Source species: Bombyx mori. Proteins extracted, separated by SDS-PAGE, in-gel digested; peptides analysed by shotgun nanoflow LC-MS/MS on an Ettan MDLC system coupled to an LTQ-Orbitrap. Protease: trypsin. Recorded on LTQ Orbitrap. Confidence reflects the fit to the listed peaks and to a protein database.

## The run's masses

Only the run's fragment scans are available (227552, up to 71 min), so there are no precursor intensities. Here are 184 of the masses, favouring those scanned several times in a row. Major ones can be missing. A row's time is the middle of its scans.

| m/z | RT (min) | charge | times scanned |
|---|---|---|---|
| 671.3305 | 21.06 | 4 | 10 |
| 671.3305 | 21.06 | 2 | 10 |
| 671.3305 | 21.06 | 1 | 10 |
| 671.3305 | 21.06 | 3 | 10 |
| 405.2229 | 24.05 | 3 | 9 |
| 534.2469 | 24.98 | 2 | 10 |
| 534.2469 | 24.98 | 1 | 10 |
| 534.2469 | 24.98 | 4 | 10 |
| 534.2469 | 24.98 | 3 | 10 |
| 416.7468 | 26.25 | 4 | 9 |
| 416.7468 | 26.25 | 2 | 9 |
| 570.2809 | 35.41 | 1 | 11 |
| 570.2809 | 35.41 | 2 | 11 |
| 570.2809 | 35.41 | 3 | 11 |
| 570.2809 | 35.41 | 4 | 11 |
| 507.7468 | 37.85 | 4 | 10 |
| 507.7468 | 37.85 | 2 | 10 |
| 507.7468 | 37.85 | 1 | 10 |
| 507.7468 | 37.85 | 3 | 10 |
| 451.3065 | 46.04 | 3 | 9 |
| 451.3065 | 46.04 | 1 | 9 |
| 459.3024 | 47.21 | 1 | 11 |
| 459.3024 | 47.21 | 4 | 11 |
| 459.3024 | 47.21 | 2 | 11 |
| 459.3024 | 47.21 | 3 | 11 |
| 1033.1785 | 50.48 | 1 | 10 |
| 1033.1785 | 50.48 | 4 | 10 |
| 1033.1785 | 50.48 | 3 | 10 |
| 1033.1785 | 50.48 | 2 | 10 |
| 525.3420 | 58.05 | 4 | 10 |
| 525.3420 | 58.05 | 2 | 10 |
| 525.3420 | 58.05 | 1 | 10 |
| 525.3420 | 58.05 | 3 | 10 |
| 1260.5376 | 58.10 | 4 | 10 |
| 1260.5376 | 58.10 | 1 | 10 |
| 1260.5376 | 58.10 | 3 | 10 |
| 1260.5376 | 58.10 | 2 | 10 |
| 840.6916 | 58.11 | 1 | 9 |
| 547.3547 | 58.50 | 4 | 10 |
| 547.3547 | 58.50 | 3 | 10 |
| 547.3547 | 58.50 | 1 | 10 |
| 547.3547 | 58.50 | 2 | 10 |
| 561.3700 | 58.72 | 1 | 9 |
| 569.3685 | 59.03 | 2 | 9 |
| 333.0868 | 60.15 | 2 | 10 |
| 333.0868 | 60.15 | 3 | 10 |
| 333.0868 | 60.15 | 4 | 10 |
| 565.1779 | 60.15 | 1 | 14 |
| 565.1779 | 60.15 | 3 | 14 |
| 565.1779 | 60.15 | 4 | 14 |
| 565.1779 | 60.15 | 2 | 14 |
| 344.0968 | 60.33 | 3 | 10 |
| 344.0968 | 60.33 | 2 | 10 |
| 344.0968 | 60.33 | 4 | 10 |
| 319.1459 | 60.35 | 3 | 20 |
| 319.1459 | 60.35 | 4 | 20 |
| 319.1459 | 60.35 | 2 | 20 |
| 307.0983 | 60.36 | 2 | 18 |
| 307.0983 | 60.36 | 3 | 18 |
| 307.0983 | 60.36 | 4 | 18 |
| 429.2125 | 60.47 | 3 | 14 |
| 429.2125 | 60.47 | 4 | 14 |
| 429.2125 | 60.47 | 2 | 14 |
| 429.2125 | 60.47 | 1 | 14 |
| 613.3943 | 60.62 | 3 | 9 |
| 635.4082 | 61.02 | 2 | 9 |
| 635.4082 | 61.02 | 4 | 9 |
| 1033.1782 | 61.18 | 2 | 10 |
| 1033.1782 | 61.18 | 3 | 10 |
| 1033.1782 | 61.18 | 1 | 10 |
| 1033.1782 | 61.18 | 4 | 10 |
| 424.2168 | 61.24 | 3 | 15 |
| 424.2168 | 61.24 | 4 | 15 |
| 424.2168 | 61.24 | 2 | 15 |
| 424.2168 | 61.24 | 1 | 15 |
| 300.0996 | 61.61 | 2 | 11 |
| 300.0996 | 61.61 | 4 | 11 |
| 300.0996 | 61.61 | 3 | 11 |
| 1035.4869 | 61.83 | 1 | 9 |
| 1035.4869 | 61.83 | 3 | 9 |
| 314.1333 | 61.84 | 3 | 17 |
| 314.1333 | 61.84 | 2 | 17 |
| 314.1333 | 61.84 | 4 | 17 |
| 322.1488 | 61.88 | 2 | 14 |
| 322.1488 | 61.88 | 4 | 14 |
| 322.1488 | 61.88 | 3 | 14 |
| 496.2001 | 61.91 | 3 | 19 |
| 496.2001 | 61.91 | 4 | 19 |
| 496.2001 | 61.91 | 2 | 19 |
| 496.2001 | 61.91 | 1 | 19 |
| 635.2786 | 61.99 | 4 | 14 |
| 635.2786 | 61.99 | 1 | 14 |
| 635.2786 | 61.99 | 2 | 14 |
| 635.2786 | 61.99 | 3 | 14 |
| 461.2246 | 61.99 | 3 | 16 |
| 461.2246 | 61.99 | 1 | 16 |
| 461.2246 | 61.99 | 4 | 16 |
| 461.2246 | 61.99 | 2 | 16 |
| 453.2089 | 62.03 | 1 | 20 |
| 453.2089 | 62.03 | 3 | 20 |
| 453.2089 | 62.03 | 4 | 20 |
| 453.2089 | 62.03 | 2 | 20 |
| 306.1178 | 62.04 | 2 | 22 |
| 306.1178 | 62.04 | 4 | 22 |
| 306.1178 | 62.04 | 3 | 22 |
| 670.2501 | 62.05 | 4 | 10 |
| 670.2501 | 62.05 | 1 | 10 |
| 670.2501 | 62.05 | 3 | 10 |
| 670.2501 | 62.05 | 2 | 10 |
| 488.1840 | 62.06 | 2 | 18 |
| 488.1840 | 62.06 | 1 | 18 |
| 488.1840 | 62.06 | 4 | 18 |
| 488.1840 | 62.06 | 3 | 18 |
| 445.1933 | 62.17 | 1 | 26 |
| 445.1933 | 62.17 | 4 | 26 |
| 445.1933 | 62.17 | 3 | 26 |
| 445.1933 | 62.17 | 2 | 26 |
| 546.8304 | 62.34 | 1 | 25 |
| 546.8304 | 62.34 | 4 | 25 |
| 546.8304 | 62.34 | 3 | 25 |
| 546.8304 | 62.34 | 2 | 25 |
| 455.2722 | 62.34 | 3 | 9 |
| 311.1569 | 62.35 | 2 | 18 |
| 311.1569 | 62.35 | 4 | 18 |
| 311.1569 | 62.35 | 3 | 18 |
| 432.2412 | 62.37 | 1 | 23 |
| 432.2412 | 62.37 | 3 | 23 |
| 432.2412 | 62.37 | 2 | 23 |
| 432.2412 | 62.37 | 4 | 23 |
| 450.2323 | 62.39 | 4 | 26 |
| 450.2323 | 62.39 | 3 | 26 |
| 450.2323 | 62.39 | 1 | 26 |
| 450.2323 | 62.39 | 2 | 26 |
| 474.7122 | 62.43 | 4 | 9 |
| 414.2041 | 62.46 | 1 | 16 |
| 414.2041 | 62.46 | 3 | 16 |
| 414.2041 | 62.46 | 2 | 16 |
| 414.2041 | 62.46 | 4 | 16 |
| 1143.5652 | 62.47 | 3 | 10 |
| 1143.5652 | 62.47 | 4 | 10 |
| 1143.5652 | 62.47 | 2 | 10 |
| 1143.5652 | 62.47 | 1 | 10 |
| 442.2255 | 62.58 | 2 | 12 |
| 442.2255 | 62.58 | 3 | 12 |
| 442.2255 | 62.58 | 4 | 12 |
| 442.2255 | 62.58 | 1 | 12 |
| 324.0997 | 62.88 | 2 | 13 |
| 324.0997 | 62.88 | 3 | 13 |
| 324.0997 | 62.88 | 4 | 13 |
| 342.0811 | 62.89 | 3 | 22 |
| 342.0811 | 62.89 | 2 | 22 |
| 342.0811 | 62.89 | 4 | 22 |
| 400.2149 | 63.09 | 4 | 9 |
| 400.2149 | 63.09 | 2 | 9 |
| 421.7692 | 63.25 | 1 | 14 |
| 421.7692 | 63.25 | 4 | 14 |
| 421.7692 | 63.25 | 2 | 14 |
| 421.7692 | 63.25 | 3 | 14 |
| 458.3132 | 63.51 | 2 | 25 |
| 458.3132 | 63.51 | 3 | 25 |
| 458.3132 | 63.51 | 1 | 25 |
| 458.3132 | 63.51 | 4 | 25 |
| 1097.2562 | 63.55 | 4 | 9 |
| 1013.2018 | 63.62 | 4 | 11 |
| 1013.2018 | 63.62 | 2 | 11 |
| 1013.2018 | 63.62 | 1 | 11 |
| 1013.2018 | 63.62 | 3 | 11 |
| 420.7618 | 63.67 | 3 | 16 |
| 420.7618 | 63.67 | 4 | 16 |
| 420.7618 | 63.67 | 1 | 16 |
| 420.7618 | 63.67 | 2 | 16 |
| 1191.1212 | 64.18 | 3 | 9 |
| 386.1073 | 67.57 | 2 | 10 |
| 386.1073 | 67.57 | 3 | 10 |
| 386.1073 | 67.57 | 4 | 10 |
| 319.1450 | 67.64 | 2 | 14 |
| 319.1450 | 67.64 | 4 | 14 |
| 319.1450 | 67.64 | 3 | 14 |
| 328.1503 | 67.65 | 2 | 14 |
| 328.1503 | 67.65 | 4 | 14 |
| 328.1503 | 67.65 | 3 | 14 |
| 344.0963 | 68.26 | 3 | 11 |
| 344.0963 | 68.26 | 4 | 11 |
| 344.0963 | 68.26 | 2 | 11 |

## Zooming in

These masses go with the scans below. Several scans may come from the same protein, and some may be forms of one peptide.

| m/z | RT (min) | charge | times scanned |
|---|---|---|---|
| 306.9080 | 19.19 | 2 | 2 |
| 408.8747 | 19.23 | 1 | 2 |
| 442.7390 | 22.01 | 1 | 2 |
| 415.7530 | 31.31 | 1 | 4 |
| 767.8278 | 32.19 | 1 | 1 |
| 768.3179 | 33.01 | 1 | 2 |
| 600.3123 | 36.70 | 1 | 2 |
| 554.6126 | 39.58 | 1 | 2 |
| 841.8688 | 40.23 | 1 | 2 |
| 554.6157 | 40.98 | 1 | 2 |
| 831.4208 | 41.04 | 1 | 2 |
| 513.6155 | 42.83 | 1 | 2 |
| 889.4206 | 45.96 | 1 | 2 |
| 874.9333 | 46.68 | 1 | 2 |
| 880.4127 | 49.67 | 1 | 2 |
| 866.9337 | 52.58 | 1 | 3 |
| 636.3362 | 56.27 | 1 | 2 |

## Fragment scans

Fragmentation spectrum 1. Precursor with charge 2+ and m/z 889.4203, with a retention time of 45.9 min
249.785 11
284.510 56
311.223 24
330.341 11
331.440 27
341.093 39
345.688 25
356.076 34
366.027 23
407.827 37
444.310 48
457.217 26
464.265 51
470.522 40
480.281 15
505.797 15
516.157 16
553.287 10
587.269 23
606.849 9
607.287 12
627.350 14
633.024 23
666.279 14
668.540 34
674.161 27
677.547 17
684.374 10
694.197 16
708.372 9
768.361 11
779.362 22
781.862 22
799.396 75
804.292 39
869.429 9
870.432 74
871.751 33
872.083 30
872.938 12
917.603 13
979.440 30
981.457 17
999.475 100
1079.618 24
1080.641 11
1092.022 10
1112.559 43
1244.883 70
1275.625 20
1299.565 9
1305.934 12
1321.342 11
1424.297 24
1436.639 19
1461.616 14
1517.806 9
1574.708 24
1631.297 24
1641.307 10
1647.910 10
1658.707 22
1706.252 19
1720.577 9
Potential peptides: {"LEVC[+58.0055]YIEAN[+0.9840]GFYLGK": "highly likely"}
From: Apolipophorins (A0A8R2AHC4)
Peak labels: y4 = 480.281; y5 = 627.350; b5 = 666.279; y6 = 684.374; y13^2 = 768.361; b6 = 779.362; y7 = 799.396; y8 = 870.432; b8 = 979.440; y9-H2O = 981.457; y9 = 999.475; y10 = 1112.559; y11 = 1275.625; y12 = 1436.639; b12 = 1461.616; b13 = 1574.708

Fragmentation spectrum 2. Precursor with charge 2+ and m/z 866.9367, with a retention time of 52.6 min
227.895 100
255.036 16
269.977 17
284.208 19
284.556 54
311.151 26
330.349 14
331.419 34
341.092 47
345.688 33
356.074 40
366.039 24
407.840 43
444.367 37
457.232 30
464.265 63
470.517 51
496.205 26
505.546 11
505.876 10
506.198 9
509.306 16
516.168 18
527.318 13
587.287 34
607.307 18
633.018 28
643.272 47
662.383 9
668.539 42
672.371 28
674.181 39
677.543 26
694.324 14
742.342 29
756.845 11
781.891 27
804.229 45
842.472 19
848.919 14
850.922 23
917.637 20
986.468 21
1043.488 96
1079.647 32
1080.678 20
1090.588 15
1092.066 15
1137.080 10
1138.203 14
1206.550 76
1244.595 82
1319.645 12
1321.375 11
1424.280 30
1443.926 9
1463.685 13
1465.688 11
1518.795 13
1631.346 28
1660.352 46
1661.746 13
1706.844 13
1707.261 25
Potential peptides: {"IGVGSLYGLMVFC[+58.0055]TSK": "highly likely"}
From: Apolipophorins (A0A8R2AHC4)
Peak labels: y4 = 496.205; b6-H2O = 509.306; b6 = 527.318; y5 = 643.272; b7-H2O = 672.371; y6 = 742.342; b9-H2O = 842.472; y8 = 986.468; y9 = 1043.488; b11 = 1090.588; y10 = 1206.550; y11 = 1319.645; y13 = 1463.685

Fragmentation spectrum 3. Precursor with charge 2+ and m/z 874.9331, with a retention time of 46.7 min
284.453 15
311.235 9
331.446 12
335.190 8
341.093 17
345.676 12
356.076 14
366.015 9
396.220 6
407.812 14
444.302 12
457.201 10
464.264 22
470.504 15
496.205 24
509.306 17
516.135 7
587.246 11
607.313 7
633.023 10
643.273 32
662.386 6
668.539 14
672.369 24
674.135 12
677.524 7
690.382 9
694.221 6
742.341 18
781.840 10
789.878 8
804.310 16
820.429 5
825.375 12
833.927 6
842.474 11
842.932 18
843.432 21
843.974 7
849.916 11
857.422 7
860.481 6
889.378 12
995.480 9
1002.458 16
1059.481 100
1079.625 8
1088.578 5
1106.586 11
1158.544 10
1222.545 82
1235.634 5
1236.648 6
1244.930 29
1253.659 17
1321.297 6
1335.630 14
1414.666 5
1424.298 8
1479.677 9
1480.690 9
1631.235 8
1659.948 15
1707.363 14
Relative to scan 2, the neutral mass is about 15.99 Da heavier. The peaks in common include that scan's y4, y5 and y6. Shifted by that mass: that scan's b11 to 1106.586, y8 to 1002.458, y9 to 1059.481, y10 to 1222.545, y11 to 1335.630.
Potential peptides: {"IGVGSLYGLM[+15.9949]VFC[+58.0055]TSK": "highly likely"}
From: Apolipophorins (A0A8R2AHC4)
Peak labels: y3 = 335.190; b5-H2O = 396.220; y4 = 496.205; b6-H2O = 509.306; y5 = 643.273; a7 = 662.386; b7-H2O = 672.369; b7 = 690.382; y6 = 742.341; y14^2 = 789.878; y7-CH4SO = 825.375; b9-H2O = 842.474; prec-CH4SO^2 = 842.932; prec-CH4SO^2 isotope = 843.432; b9 = 860.481; y7 = 889.378; y9-CH4SO = 995.480; y8 = 1002.458; y9 = 1059.481; b11-H2O = 1088.578; b11 = 1106.586; y10-CH4SO = 1158.544; y10 = 1222.545; b12-H2O = 1235.634; b12 = 1253.659; y11 = 1335.630; b13 = 1414.666; y13 = 1479.677; y13 isotope = 1480.690

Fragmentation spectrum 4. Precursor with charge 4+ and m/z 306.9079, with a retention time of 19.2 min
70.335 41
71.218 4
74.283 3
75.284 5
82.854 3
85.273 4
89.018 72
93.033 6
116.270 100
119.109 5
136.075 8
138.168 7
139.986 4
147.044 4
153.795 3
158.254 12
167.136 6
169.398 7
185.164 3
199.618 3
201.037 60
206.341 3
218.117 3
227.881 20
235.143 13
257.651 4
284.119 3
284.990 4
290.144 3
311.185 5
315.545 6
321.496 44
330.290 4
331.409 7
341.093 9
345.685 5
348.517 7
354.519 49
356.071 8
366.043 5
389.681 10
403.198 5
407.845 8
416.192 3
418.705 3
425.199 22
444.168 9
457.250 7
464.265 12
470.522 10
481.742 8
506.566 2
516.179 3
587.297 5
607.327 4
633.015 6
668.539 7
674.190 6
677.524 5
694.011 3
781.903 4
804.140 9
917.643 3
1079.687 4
Potential peptides: {"YVLAHDHVDR": "almost certain"}
From: Apolipophorins (A0A8R2AHC4)
Peak labels: imm(Y) = 136.075; a2 = 235.143; y2 = 290.144; y8^3 = 321.496; y9^3 = 354.519; y6^2 = 389.681; y7-H2O^2 = 416.192; b7^2 = 418.705; y7^2 = 425.199; y8^2 = 481.742

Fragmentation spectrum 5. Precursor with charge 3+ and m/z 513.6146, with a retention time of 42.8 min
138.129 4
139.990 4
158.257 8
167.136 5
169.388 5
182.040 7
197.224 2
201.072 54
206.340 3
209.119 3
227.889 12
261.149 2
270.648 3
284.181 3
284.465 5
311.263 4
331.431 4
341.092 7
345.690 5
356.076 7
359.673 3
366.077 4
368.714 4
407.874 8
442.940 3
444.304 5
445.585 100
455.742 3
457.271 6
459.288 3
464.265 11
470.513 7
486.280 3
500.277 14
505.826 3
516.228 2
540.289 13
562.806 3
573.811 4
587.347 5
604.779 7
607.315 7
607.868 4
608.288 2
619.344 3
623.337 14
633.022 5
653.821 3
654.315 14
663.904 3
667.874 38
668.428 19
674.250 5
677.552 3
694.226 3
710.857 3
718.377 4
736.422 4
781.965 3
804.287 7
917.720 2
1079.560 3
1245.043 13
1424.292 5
Potential peptides: {"GFPIIEKDVFAFR": "about even"}
From: Apolipophorins (A0A8R2AHC4), if the peptide is right
Peak labels: y4^2 = 270.648; y11^3 = 445.585; b9^2 = 500.277; y4 = 540.289; y9^2 = 562.806; b10^2 = 573.811; y10^2 = 619.344; y11^2 = 667.874

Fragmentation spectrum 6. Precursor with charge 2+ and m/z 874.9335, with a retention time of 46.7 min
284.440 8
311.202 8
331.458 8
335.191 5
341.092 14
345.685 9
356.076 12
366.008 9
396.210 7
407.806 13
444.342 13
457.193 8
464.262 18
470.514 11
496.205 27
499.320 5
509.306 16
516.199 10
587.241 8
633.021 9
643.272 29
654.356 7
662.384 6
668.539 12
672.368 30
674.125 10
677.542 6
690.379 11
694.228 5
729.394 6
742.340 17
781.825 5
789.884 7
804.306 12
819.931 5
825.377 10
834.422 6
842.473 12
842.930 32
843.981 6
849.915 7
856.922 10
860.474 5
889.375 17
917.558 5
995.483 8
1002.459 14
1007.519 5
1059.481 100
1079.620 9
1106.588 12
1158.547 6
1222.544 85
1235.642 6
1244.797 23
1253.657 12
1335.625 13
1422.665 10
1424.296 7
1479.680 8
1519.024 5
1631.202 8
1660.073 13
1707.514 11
The same precursor as scan 3 and at about the same time. Recurring here: that scan's y6, y7, y8, y9, y10, y11, y13 and y14^2.
Potential peptides: {"IGVGSLYGLM[+15.9949]VFC[+58.0055]TSK": "highly likely"}
From: Apolipophorins (A0A8R2AHC4)
Peak labels: y3 = 335.191; y4 = 496.205; b6-H2O = 509.306; y5 = 643.272; a7 = 662.384; b7-H2O = 672.368; b7 = 690.379; b8-H2O = 729.394; y6 = 742.340; y14^2 = 789.884; y7-CH4SO = 825.377; b9-H2O = 842.473; prec-CH4SO^2 = 842.930; y7 = 889.375; y9-CH4SO = 995.483; y8 = 1002.459; b10 = 1007.519; y9 = 1059.481; b11 = 1106.588; y10-CH4SO = 1158.547; y10 = 1222.544; b12-H2O = 1235.642; b12 = 1253.657; y11 = 1335.625; y12 = 1422.665; y13 = 1479.680

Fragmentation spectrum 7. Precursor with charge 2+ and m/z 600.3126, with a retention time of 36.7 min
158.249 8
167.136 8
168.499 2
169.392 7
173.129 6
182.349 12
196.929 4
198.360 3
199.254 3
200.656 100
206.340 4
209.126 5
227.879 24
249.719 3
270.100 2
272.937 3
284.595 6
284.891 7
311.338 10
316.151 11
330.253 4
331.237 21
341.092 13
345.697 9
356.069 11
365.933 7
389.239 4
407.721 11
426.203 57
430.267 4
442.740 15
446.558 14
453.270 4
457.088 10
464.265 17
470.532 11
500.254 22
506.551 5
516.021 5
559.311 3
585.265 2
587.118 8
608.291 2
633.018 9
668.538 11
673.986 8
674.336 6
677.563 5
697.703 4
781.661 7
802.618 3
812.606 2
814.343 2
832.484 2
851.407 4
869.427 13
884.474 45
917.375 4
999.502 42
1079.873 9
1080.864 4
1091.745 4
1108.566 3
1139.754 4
Potential peptides: {"SIN[Deamidated]PLDEVPSK": "almost certain"}
From: Apolipophorins (A0A8R2AHC4)
Peak labels: a2 = 173.129; b3 = 316.151; y4 = 430.267; y8^2 = 442.740; y9^2 = 500.254; y5 = 559.311; y6 = 674.336; b8 = 869.427; y8 = 884.474; y9 = 999.502

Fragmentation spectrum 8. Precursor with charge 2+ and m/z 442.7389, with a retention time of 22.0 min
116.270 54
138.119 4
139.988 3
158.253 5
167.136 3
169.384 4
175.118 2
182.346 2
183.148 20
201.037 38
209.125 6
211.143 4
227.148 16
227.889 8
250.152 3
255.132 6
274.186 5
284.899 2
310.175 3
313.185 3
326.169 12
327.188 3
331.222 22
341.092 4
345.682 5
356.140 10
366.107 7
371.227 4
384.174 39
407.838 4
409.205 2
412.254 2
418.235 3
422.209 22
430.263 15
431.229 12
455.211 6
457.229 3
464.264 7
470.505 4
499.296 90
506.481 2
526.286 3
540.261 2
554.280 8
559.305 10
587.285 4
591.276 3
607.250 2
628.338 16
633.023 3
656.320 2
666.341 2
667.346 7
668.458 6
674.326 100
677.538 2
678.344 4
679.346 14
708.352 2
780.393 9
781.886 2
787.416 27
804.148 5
Compared with scan 7, this peptide measures about 315.15 Da lighter. Recurring here: that scan's y4, y5 and y6. Shifted by that mass: that scan's b8 to 554.280 (b5 here).
Potential peptides: {"PLDEVPSK": "almost certain"}
From: Apolipophorins (A0A8R2AHC4)
Peak labels: a2 = 183.148; b2 = 211.143; y3-H2O = 313.185; b3 = 326.169; y4-H2O = 412.254; y4 = 430.263; b4 = 455.211; internal LDEV = 457.229; a5 = 526.286; b5 = 554.280; y5 = 559.305; y6-H2O = 656.320; y6 = 674.326; y7 = 787.416

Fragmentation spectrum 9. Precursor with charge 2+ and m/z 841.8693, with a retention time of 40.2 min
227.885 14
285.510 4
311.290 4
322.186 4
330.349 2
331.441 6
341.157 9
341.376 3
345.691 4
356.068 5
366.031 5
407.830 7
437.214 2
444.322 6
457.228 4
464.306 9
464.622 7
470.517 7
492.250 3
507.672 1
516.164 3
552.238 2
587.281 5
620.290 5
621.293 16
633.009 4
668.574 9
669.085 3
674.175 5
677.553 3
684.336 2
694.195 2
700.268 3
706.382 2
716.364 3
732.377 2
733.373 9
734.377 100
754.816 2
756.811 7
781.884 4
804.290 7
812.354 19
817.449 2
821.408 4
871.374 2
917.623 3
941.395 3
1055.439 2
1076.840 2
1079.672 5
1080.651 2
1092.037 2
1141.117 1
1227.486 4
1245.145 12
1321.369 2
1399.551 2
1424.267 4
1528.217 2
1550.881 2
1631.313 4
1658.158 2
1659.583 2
Potential peptides: {"GLLGDGN[Deamidated]NEPYDDFR": "more likely than not"}
From: Apolipophorins (A0A8R2AHC4), if the peptide is right
Peak labels: y2 = 322.186; y3 = 437.214; y4 = 552.238; y12^2 = 700.268; y13^2 = 756.811; y6 = 812.354; b9 = 871.374; y7 = 941.395; y8 = 1055.439; y10 = 1227.486

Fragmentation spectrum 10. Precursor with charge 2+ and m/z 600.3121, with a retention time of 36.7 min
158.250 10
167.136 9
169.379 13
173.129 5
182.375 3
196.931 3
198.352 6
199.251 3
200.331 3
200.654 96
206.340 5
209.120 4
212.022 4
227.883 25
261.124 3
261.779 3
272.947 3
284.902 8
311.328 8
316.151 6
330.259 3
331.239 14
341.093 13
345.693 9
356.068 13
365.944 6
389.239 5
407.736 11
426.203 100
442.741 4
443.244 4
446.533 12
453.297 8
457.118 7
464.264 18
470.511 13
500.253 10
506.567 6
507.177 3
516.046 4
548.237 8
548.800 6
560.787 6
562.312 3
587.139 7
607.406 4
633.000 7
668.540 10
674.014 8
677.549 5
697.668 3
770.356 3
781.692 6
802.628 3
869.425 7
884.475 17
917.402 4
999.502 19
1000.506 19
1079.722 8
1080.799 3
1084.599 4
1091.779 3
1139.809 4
Potential peptides: {"SIN[Deamidated]PLDEVPSK": "less likely"}
From: Apolipophorins (A0A8R2AHC4), if the peptide is right
Peak labels: a2 = 173.129; b3 = 316.151; y8^2 = 442.741; y8^2 isotope = 443.244; y9^2 = 500.253; b7 = 770.356; b8 = 869.425; y8 = 884.475; y9 = 999.502; y9 isotope = 1000.506

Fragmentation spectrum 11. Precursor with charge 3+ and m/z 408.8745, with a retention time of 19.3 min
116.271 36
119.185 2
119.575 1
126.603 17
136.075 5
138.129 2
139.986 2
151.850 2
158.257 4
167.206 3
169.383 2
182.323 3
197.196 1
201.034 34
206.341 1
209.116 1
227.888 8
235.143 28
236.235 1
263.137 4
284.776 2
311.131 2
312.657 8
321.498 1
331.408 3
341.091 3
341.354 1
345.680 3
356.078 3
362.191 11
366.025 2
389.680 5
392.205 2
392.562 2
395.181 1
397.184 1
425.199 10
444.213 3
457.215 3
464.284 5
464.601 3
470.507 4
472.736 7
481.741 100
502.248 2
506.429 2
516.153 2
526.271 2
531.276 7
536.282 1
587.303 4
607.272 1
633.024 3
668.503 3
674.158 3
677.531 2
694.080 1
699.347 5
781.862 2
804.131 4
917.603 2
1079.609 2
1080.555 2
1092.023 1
The same neutral mass as scan 4, in a different charge state and at about the same time. The peaks in common include scan 4's y6^2, y7^2, y8^2 and y8^3.
Potential peptides: {"YVLAHDHVDR": "almost certain"}
From: Apolipophorins (A0A8R2AHC4)
Peak labels: imm(Y) = 136.075; a2 = 235.143; b2 = 263.137; y8^3 = 321.498; y6^2 = 389.680; y7^2 = 425.199; y8-H2O^2 = 472.736; y8^2 = 481.741; y4 = 526.271; y9^2 = 531.276; b6 = 699.347

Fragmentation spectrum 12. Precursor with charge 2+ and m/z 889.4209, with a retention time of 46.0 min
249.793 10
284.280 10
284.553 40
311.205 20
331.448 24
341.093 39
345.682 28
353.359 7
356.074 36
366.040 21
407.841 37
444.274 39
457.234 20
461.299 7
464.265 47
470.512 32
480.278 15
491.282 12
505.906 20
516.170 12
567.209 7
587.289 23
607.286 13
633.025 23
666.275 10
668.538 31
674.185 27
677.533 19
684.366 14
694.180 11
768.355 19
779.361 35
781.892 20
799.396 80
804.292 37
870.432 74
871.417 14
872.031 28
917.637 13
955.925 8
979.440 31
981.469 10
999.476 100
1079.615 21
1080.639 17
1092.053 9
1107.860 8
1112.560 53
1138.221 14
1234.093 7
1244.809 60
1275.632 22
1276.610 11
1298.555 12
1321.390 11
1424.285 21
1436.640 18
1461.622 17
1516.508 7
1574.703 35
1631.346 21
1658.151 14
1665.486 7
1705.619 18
Same precursor as scan 1 and at about the same time. The peaks in common include that scan's y6, y7, y8, y9, y10, y11, y12 and y13^2.
Potential peptides: {"LEVC[+58.0055]YIEAN[+0.9840]GFYLGK": "highly likely"}
From: Apolipophorins (A0A8R2AHC4)
Peak labels: y4 = 480.278; internal C[+58.0055]YIE = 567.209; b5 = 666.275; y6 = 684.366; y13^2 = 768.355; b6 = 779.361; y7 = 799.396; y8 = 870.432; b8 = 979.440; y9-H2O = 981.469; y9 = 999.476; y10 = 1112.560; y11 = 1275.632; b11 = 1298.555; y12 = 1436.640; b12 = 1461.622; b13 = 1574.703

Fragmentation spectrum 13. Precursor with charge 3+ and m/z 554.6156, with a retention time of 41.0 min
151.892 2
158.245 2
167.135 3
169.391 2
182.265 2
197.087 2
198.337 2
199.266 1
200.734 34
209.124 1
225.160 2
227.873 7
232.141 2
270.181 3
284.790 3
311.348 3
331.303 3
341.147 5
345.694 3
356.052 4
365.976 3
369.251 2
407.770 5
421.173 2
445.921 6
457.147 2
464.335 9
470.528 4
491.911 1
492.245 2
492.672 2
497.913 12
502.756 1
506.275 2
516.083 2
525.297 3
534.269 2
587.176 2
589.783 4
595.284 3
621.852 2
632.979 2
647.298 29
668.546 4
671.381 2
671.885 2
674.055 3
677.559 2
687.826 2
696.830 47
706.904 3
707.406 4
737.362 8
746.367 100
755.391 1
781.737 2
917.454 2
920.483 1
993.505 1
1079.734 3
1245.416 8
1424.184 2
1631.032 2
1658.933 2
Potential peptides: {"AVVVN[Deamidated]GQ[Deamidated]HIFTFDGR": "almost certain"}
From: Apolipophorins (A0A8R2AHC4)
Peak labels: y2 = 232.141; b3 = 270.181; b4 = 369.251; internal TFDG = 421.173; y13^3 = 497.913; y10^2 = 589.783; y5 = 595.284; y11^2 = 647.298; y12-H2O^2 = 687.826; y12^2 = 696.830; y13-H2O^2 = 737.362; y13^2 = 746.367; b9 = 920.483

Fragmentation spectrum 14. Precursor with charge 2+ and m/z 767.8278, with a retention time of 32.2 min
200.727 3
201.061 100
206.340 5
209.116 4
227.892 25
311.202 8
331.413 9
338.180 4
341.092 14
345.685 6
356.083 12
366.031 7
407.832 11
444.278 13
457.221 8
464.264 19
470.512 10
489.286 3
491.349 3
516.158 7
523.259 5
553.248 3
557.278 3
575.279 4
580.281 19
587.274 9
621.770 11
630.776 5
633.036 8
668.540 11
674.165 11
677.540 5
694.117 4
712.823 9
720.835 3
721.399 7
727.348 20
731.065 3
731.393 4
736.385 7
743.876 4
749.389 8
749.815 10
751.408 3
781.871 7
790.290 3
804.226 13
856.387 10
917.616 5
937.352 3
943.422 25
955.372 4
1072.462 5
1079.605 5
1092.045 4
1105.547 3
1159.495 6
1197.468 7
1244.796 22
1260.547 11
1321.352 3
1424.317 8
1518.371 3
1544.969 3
Potential peptides: {"IC[+58.0055]TSESEFGNAYR": "highly likely"}
From: Apolipophorins (A0A8R2AHC4)
Peak labels: y2 = 338.180; y4 = 523.259; y5 = 580.281; y11-H2O^2 = 621.770; y11^2 = 630.776; y6 = 727.348; b7-H2O = 790.290; y7 = 856.387; b8-H2O = 937.352; y8 = 943.422; b8 = 955.372; y9 = 1072.462; y10 = 1159.495; b11 = 1197.468; y11 = 1260.547

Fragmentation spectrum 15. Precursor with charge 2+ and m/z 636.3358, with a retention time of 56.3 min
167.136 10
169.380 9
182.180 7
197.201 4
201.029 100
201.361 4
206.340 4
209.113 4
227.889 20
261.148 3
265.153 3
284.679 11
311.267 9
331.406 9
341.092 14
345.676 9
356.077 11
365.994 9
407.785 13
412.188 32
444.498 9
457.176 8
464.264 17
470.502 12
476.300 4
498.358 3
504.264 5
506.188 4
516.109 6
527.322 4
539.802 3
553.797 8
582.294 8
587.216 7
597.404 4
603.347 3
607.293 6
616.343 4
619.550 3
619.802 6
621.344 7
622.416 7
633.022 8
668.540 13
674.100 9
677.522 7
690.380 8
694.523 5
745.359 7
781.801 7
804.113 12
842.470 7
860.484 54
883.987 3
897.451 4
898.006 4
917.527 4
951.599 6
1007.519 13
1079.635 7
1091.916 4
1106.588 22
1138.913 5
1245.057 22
Compared with scan 3, this peptide measures about 477.19 Da lighter. The peaks in common include scan 3's b7, b9 and b11. Moved by the same mass: that scan's y6 to 265.153 (y2 here), y7 to 412.188 (y3 here), y9 to 582.294 (y5 here), y10 to 745.359 (y6 here).
Potential peptides: {"IGVGSLYGLM[Oxidation]VF": "about even"}
From: Apolipophorins (A0A8R2AHC4), if the peptide is right
Peak labels: y2 = 265.153; y3 = 412.188; b6 = 527.322; y5 = 582.294; b7 = 690.380; y6 = 745.359; b9-H2O = 842.470; b9 = 860.484; b10 = 1007.519; b11 = 1106.588

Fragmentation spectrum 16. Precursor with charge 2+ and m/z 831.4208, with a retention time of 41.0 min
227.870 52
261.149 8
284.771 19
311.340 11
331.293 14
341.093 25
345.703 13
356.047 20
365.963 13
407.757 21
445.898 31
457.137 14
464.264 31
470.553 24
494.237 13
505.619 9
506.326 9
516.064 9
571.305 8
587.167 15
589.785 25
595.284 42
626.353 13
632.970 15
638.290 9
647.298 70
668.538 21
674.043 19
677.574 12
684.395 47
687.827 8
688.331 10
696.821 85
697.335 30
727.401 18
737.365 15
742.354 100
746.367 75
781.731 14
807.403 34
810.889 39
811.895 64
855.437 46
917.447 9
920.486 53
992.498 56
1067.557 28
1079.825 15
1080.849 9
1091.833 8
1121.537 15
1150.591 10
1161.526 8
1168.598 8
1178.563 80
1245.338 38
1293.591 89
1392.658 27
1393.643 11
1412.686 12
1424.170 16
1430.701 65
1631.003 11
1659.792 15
The same neutral mass as scan 13, at another charge and at about the same time. Shared peaks include that scan's b9, y5, y10^2, y11^2 and y13^2.
Potential peptides: {"AVVVN[Deamidated]GQ[Deamidated]HIFTFDGR": "almost certain"}
From: Apolipophorins (A0A8R2AHC4)
Peak labels: y4 = 494.237; y10^2 = 589.785; y5 = 595.284; y11-H2O^2 = 638.290; y11^2 = 647.298; y12-H2O^2 = 687.827; y12-H2O^2 isotope = 688.331; y13-H2O^2 = 737.365; y6 = 742.354; y13^2 = 746.367; b8 = 807.403; y7 = 855.437; b9 = 920.486; y8 = 992.498; b10 = 1067.557; y9 = 1121.537; b11-H2O = 1150.591; y10-NH3 = 1161.526; b11 = 1168.598; y10 = 1178.563; y11 = 1293.591; y12 = 1392.658; b13-H2O = 1412.686; b13 = 1430.701

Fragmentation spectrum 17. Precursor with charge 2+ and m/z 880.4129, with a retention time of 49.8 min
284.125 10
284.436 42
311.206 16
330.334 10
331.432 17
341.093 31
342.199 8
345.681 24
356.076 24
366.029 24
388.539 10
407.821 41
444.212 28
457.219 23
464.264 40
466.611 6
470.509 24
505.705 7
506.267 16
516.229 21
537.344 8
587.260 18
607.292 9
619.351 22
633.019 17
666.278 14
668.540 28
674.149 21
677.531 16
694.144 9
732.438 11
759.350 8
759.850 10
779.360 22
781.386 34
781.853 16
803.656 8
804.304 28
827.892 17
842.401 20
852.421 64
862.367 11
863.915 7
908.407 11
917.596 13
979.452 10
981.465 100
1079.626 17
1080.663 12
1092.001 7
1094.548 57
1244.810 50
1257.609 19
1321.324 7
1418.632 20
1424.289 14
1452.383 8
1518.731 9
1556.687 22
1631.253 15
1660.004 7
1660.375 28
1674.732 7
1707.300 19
Potential peptides: {"LEVC[+58.0055]YIEAN[-17.0265]GFYLGK": "less likely"}
From: Apolipophorins (A0A8R2AHC4), if the peptide is right
Peak labels: b3 = 342.199; b5 = 666.278; y13^2 = 759.350; y13^2 isotope = 759.850; b6 = 779.360; y7 = 781.386; y8 = 852.421; b7 = 908.407; y9 = 981.465; y10 = 1094.548; y11 = 1257.609; y12 = 1418.632; b13 = 1556.687

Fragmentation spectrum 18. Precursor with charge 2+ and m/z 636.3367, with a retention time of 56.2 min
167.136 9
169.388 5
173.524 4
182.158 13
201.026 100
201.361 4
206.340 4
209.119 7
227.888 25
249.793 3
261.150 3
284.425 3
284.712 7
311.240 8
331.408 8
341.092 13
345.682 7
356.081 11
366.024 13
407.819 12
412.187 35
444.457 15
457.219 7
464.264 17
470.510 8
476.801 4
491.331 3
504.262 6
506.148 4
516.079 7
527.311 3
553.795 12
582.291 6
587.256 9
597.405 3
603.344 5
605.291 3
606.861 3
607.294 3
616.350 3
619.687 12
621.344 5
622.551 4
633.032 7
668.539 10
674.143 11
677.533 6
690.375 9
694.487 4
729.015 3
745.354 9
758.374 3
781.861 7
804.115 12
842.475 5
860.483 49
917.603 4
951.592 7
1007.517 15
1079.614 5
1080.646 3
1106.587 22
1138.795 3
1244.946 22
Against scan 3, the neutral mass is about 477.19 Da lighter. Recurring here: that scan's b7, b9 and b11. Shifted by that mass: that scan's y7 to 412.187 (y3 here), y9 to 582.291 (y5 here), y10 to 745.354 (y6 here).
Potential peptides: {"IGVGSLYGLM[Oxidation]VF": "more likely than not"}
From: Apolipophorins (A0A8R2AHC4), if the peptide is right
Peak labels: y3 = 412.187; b6 = 527.311; y5 = 582.291; b7 = 690.375; y6 = 745.354; b9-H2O = 842.475; b9 = 860.483; b10 = 1007.517; b11 = 1106.587

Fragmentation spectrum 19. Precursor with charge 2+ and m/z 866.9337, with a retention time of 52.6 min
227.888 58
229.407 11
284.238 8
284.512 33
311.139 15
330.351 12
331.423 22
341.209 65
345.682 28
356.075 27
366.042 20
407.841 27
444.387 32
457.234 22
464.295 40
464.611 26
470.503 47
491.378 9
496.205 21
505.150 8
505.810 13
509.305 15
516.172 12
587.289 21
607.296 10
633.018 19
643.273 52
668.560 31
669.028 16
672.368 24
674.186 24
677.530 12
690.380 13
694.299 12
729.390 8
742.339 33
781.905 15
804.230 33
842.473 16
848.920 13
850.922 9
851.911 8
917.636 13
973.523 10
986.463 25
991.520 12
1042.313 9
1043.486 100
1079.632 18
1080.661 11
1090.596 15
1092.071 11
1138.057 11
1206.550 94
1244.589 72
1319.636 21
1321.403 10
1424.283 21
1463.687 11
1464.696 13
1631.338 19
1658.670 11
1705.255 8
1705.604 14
The same precursor as scan 2 and at about the same time. The peaks in common include that scan's y4, y5, y6, y8, y9, y10, y11 and y13.
Potential peptides: {"IGVGSLYGLMVFC[+58.0055]TSK": "highly likely"}
From: Apolipophorins (A0A8R2AHC4)
Peak labels: y4 = 496.205; b6-H2O = 509.305; y5 = 643.273; b7-H2O = 672.368; b7 = 690.380; b8-H2O = 729.390; y6 = 742.339; b9-H2O = 842.473; b10-H2O = 973.523; y8 = 986.463; b10 = 991.520; y9 = 1043.486; b11 = 1090.596; y10 = 1206.550; y11 = 1319.636; y13 = 1463.687; y13 isotope = 1464.696

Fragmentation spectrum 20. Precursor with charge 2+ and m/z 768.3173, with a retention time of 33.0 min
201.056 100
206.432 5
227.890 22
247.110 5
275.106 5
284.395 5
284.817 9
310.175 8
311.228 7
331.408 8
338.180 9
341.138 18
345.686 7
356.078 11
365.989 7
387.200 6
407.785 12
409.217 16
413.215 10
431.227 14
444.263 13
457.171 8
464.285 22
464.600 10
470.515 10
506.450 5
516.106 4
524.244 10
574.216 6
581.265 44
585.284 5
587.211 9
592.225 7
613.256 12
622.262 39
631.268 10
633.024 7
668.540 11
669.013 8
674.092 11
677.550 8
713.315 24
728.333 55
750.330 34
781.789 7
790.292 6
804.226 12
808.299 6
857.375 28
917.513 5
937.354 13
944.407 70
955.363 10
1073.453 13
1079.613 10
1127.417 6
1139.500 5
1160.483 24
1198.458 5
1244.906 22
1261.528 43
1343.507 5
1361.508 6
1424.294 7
Against scan 14, this peptide measures about 0.98 Da heavier. Recurring here: that scan's b8 and y2. Shifted by that mass: that scan's b11 to 1198.458, y4 to 524.244, y5 to 581.265, y6 to 728.333, y7 to 857.375.
Potential peptides: {"IC[+58.0055]TSESEFGN[+0.9840]AYR": "highly likely"}
From: Apolipophorins (A0A8R2AHC4)
Peak labels: a2 = 247.110; b2 = 275.106; y2 = 338.180; y3 = 409.217; y4 = 524.244; b5-H2O = 574.216; y5 = 581.265; b5 = 592.225; y11-H2O^2 = 622.262; y11^2 = 631.268; y6 = 728.333; b7-H2O = 790.292; b7 = 808.299; y7 = 857.375; b8-H2O = 937.354; y8 = 944.407; b8 = 955.363; y9 = 1073.453; b10 = 1127.417; y10 = 1160.483; b11 = 1198.458; y11 = 1261.528; b12-H2O = 1343.507; b12 = 1361.508

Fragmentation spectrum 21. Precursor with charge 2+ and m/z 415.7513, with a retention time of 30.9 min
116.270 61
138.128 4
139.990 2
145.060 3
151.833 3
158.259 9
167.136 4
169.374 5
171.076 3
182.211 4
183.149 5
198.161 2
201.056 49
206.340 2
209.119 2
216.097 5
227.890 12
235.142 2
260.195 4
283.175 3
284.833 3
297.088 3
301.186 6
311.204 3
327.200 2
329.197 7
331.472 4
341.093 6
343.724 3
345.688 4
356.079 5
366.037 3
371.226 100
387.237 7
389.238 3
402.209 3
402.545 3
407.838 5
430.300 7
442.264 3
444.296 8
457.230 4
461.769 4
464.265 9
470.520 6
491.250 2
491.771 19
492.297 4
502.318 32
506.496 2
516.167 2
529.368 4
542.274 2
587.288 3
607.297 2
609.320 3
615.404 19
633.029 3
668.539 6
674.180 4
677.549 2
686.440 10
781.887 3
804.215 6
Potential peptides: {"SGAIIELK": "almost certain"}
From: Apolipophorins (A0A8R2AHC4)
Peak labels: b2 = 145.060; b3 = 216.097; y2 = 260.195; y6^2 = 343.724; y3-H2O = 371.226; y3 = 389.238; b5 = 442.264; y4 = 502.318; y5 = 615.404; y6 = 686.440

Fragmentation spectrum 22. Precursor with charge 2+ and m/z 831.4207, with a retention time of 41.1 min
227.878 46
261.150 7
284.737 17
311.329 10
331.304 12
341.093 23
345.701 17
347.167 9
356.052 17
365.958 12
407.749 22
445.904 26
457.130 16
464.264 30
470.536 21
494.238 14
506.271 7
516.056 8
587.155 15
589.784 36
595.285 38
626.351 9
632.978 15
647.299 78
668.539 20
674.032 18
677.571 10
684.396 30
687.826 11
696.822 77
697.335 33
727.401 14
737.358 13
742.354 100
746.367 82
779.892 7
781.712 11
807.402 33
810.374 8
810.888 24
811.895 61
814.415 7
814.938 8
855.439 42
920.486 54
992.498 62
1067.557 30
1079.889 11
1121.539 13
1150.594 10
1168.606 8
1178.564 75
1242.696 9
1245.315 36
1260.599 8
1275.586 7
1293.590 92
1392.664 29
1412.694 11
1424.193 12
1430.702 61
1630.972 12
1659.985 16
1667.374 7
The same precursor as scan 16 and at about the same time. Shared peaks include scan 16's y8, y9, y10, y10^2, y11, y11^2, y12 and y13^2.
Potential peptides: {"AVVVN[Deamidated]GQ[Deamidated]HIFTFDGR": "almost certain"}
From: Apolipophorins (A0A8R2AHC4)
Peak labels: y3 = 347.167; y4 = 494.238; y10^2 = 589.784; y5 = 595.285; y11^2 = 647.299; y12-H2O^2 = 687.826; y13-H2O^2 = 737.358; y6 = 742.354; y13^2 = 746.367; b8 = 807.402; y7 = 855.439; b9 = 920.486; y8 = 992.498; b10 = 1067.557; y9 = 1121.539; b11-H2O = 1150.594; b11 = 1168.606; y10 = 1178.564; y11-H2O = 1275.586; y11 = 1293.590; y12 = 1392.664; b13-H2O = 1412.694; b13 = 1430.702

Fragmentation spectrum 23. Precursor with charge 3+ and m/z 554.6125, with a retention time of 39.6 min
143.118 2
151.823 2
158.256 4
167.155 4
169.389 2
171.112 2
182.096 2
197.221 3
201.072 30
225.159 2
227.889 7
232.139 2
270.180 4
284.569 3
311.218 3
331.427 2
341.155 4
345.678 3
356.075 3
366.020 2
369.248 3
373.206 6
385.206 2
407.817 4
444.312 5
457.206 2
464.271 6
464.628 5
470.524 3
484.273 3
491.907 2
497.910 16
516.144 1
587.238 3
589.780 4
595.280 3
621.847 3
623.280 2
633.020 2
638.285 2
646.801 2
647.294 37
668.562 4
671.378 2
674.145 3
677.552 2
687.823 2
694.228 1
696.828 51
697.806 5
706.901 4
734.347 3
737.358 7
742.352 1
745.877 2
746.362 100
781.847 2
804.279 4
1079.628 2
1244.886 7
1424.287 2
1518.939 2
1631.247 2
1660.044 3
The same precursor as scan 13. Recurring here: that scan's b4, y2, y5, y10^2, y11^2, y12^2, y13^2 and y13^3.
Potential peptides: {"AVVVN[Deamidated]GQ[Deamidated]HIFTFDGR": "almost certain"}
From: Apolipophorins (A0A8R2AHC4)
Peak labels: a2 = 143.118; b2 = 171.112; y2 = 232.139; b3 = 270.180; b4 = 369.248; b5 = 484.273; y13^3 = 497.910; y10^2 = 589.780; y5 = 595.280; y11-H2O^2 = 638.285; y11^2 = 647.294; y12-H2O^2 = 687.823; y12^2 = 696.828; y13-H2O^2 = 737.358; y6 = 742.352; y13^2 = 746.362

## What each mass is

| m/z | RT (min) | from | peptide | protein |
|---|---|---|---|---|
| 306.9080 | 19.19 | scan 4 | YVLAHDHVDR | Apolipophorins (A0A8R2AHC4) |
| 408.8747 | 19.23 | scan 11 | YVLAHDHVDR | Apolipophorins (A0A8R2AHC4) |
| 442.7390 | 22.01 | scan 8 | PLDEVPSK | Apolipophorins (A0A8R2AHC4) |
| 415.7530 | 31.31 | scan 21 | SGAIIELK | Apolipophorins (A0A8R2AHC4) |
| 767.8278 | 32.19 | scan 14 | IC[+58.0055]TSESEFGNAYR | Apolipophorins (A0A8R2AHC4) |
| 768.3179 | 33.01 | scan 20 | IC[+58.0055]TSESEFGN[+0.9840]AYR | Apolipophorins (A0A8R2AHC4) |
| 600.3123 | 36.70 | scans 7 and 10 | SIN[Deamidated]PLDEVPSK | Apolipophorins (A0A8R2AHC4) |
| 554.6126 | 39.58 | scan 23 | AVVVN[Deamidated]GQ[Deamidated]HIFTFDGR | Apolipophorins (A0A8R2AHC4) |
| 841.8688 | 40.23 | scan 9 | GLLGDGN[Deamidated]NEPYDDFR (uncertain) | Apolipophorins (A0A8R2AHC4), if the peptide is right |
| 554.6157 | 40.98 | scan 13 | AVVVN[Deamidated]GQ[Deamidated]HIFTFDGR | Apolipophorins (A0A8R2AHC4) |
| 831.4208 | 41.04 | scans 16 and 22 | AVVVN[Deamidated]GQ[Deamidated]HIFTFDGR | Apolipophorins (A0A8R2AHC4) |
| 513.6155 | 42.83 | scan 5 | GFPIIEKDVFAFR (uncertain) | Apolipophorins (A0A8R2AHC4), if the peptide is right |
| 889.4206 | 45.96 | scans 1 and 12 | LEVC[+58.0055]YIEAN[+0.9840]GFYLGK | Apolipophorins (A0A8R2AHC4) |
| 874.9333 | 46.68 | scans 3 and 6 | IGVGSLYGLM[+15.9949]VFC[+58.0055]TSK | Apolipophorins (A0A8R2AHC4) |
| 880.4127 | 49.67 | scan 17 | LEVC[+58.0055]YIEAN[-17.0265]GFYLGK (only a guess) | Apolipophorins (A0A8R2AHC4), if the peptide is right |
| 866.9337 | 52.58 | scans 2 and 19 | IGVGSLYGLMVFC[+58.0055]TSK | Apolipophorins (A0A8R2AHC4) |
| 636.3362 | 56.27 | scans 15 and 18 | IGVGSLYGLM[Oxidation]VF (uncertain) | Apolipophorins (A0A8R2AHC4), if the peptide is right |

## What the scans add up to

- Scans 1, 2, 3, 4, 6, 7, 8, 11, 12, 13, 14, 16, 19, 20, 21, 22 and 23: 8 peptides of Apolipophorins (A0A8R2AHC4). These scans cover residues 2733-2743, 2746-2760, 2770-2779, 2801-2808, 2839-2869 and 2892-2904 of its 3317 residues. Scans 5, 9, 10, 15, 17 and 18 may belong here too.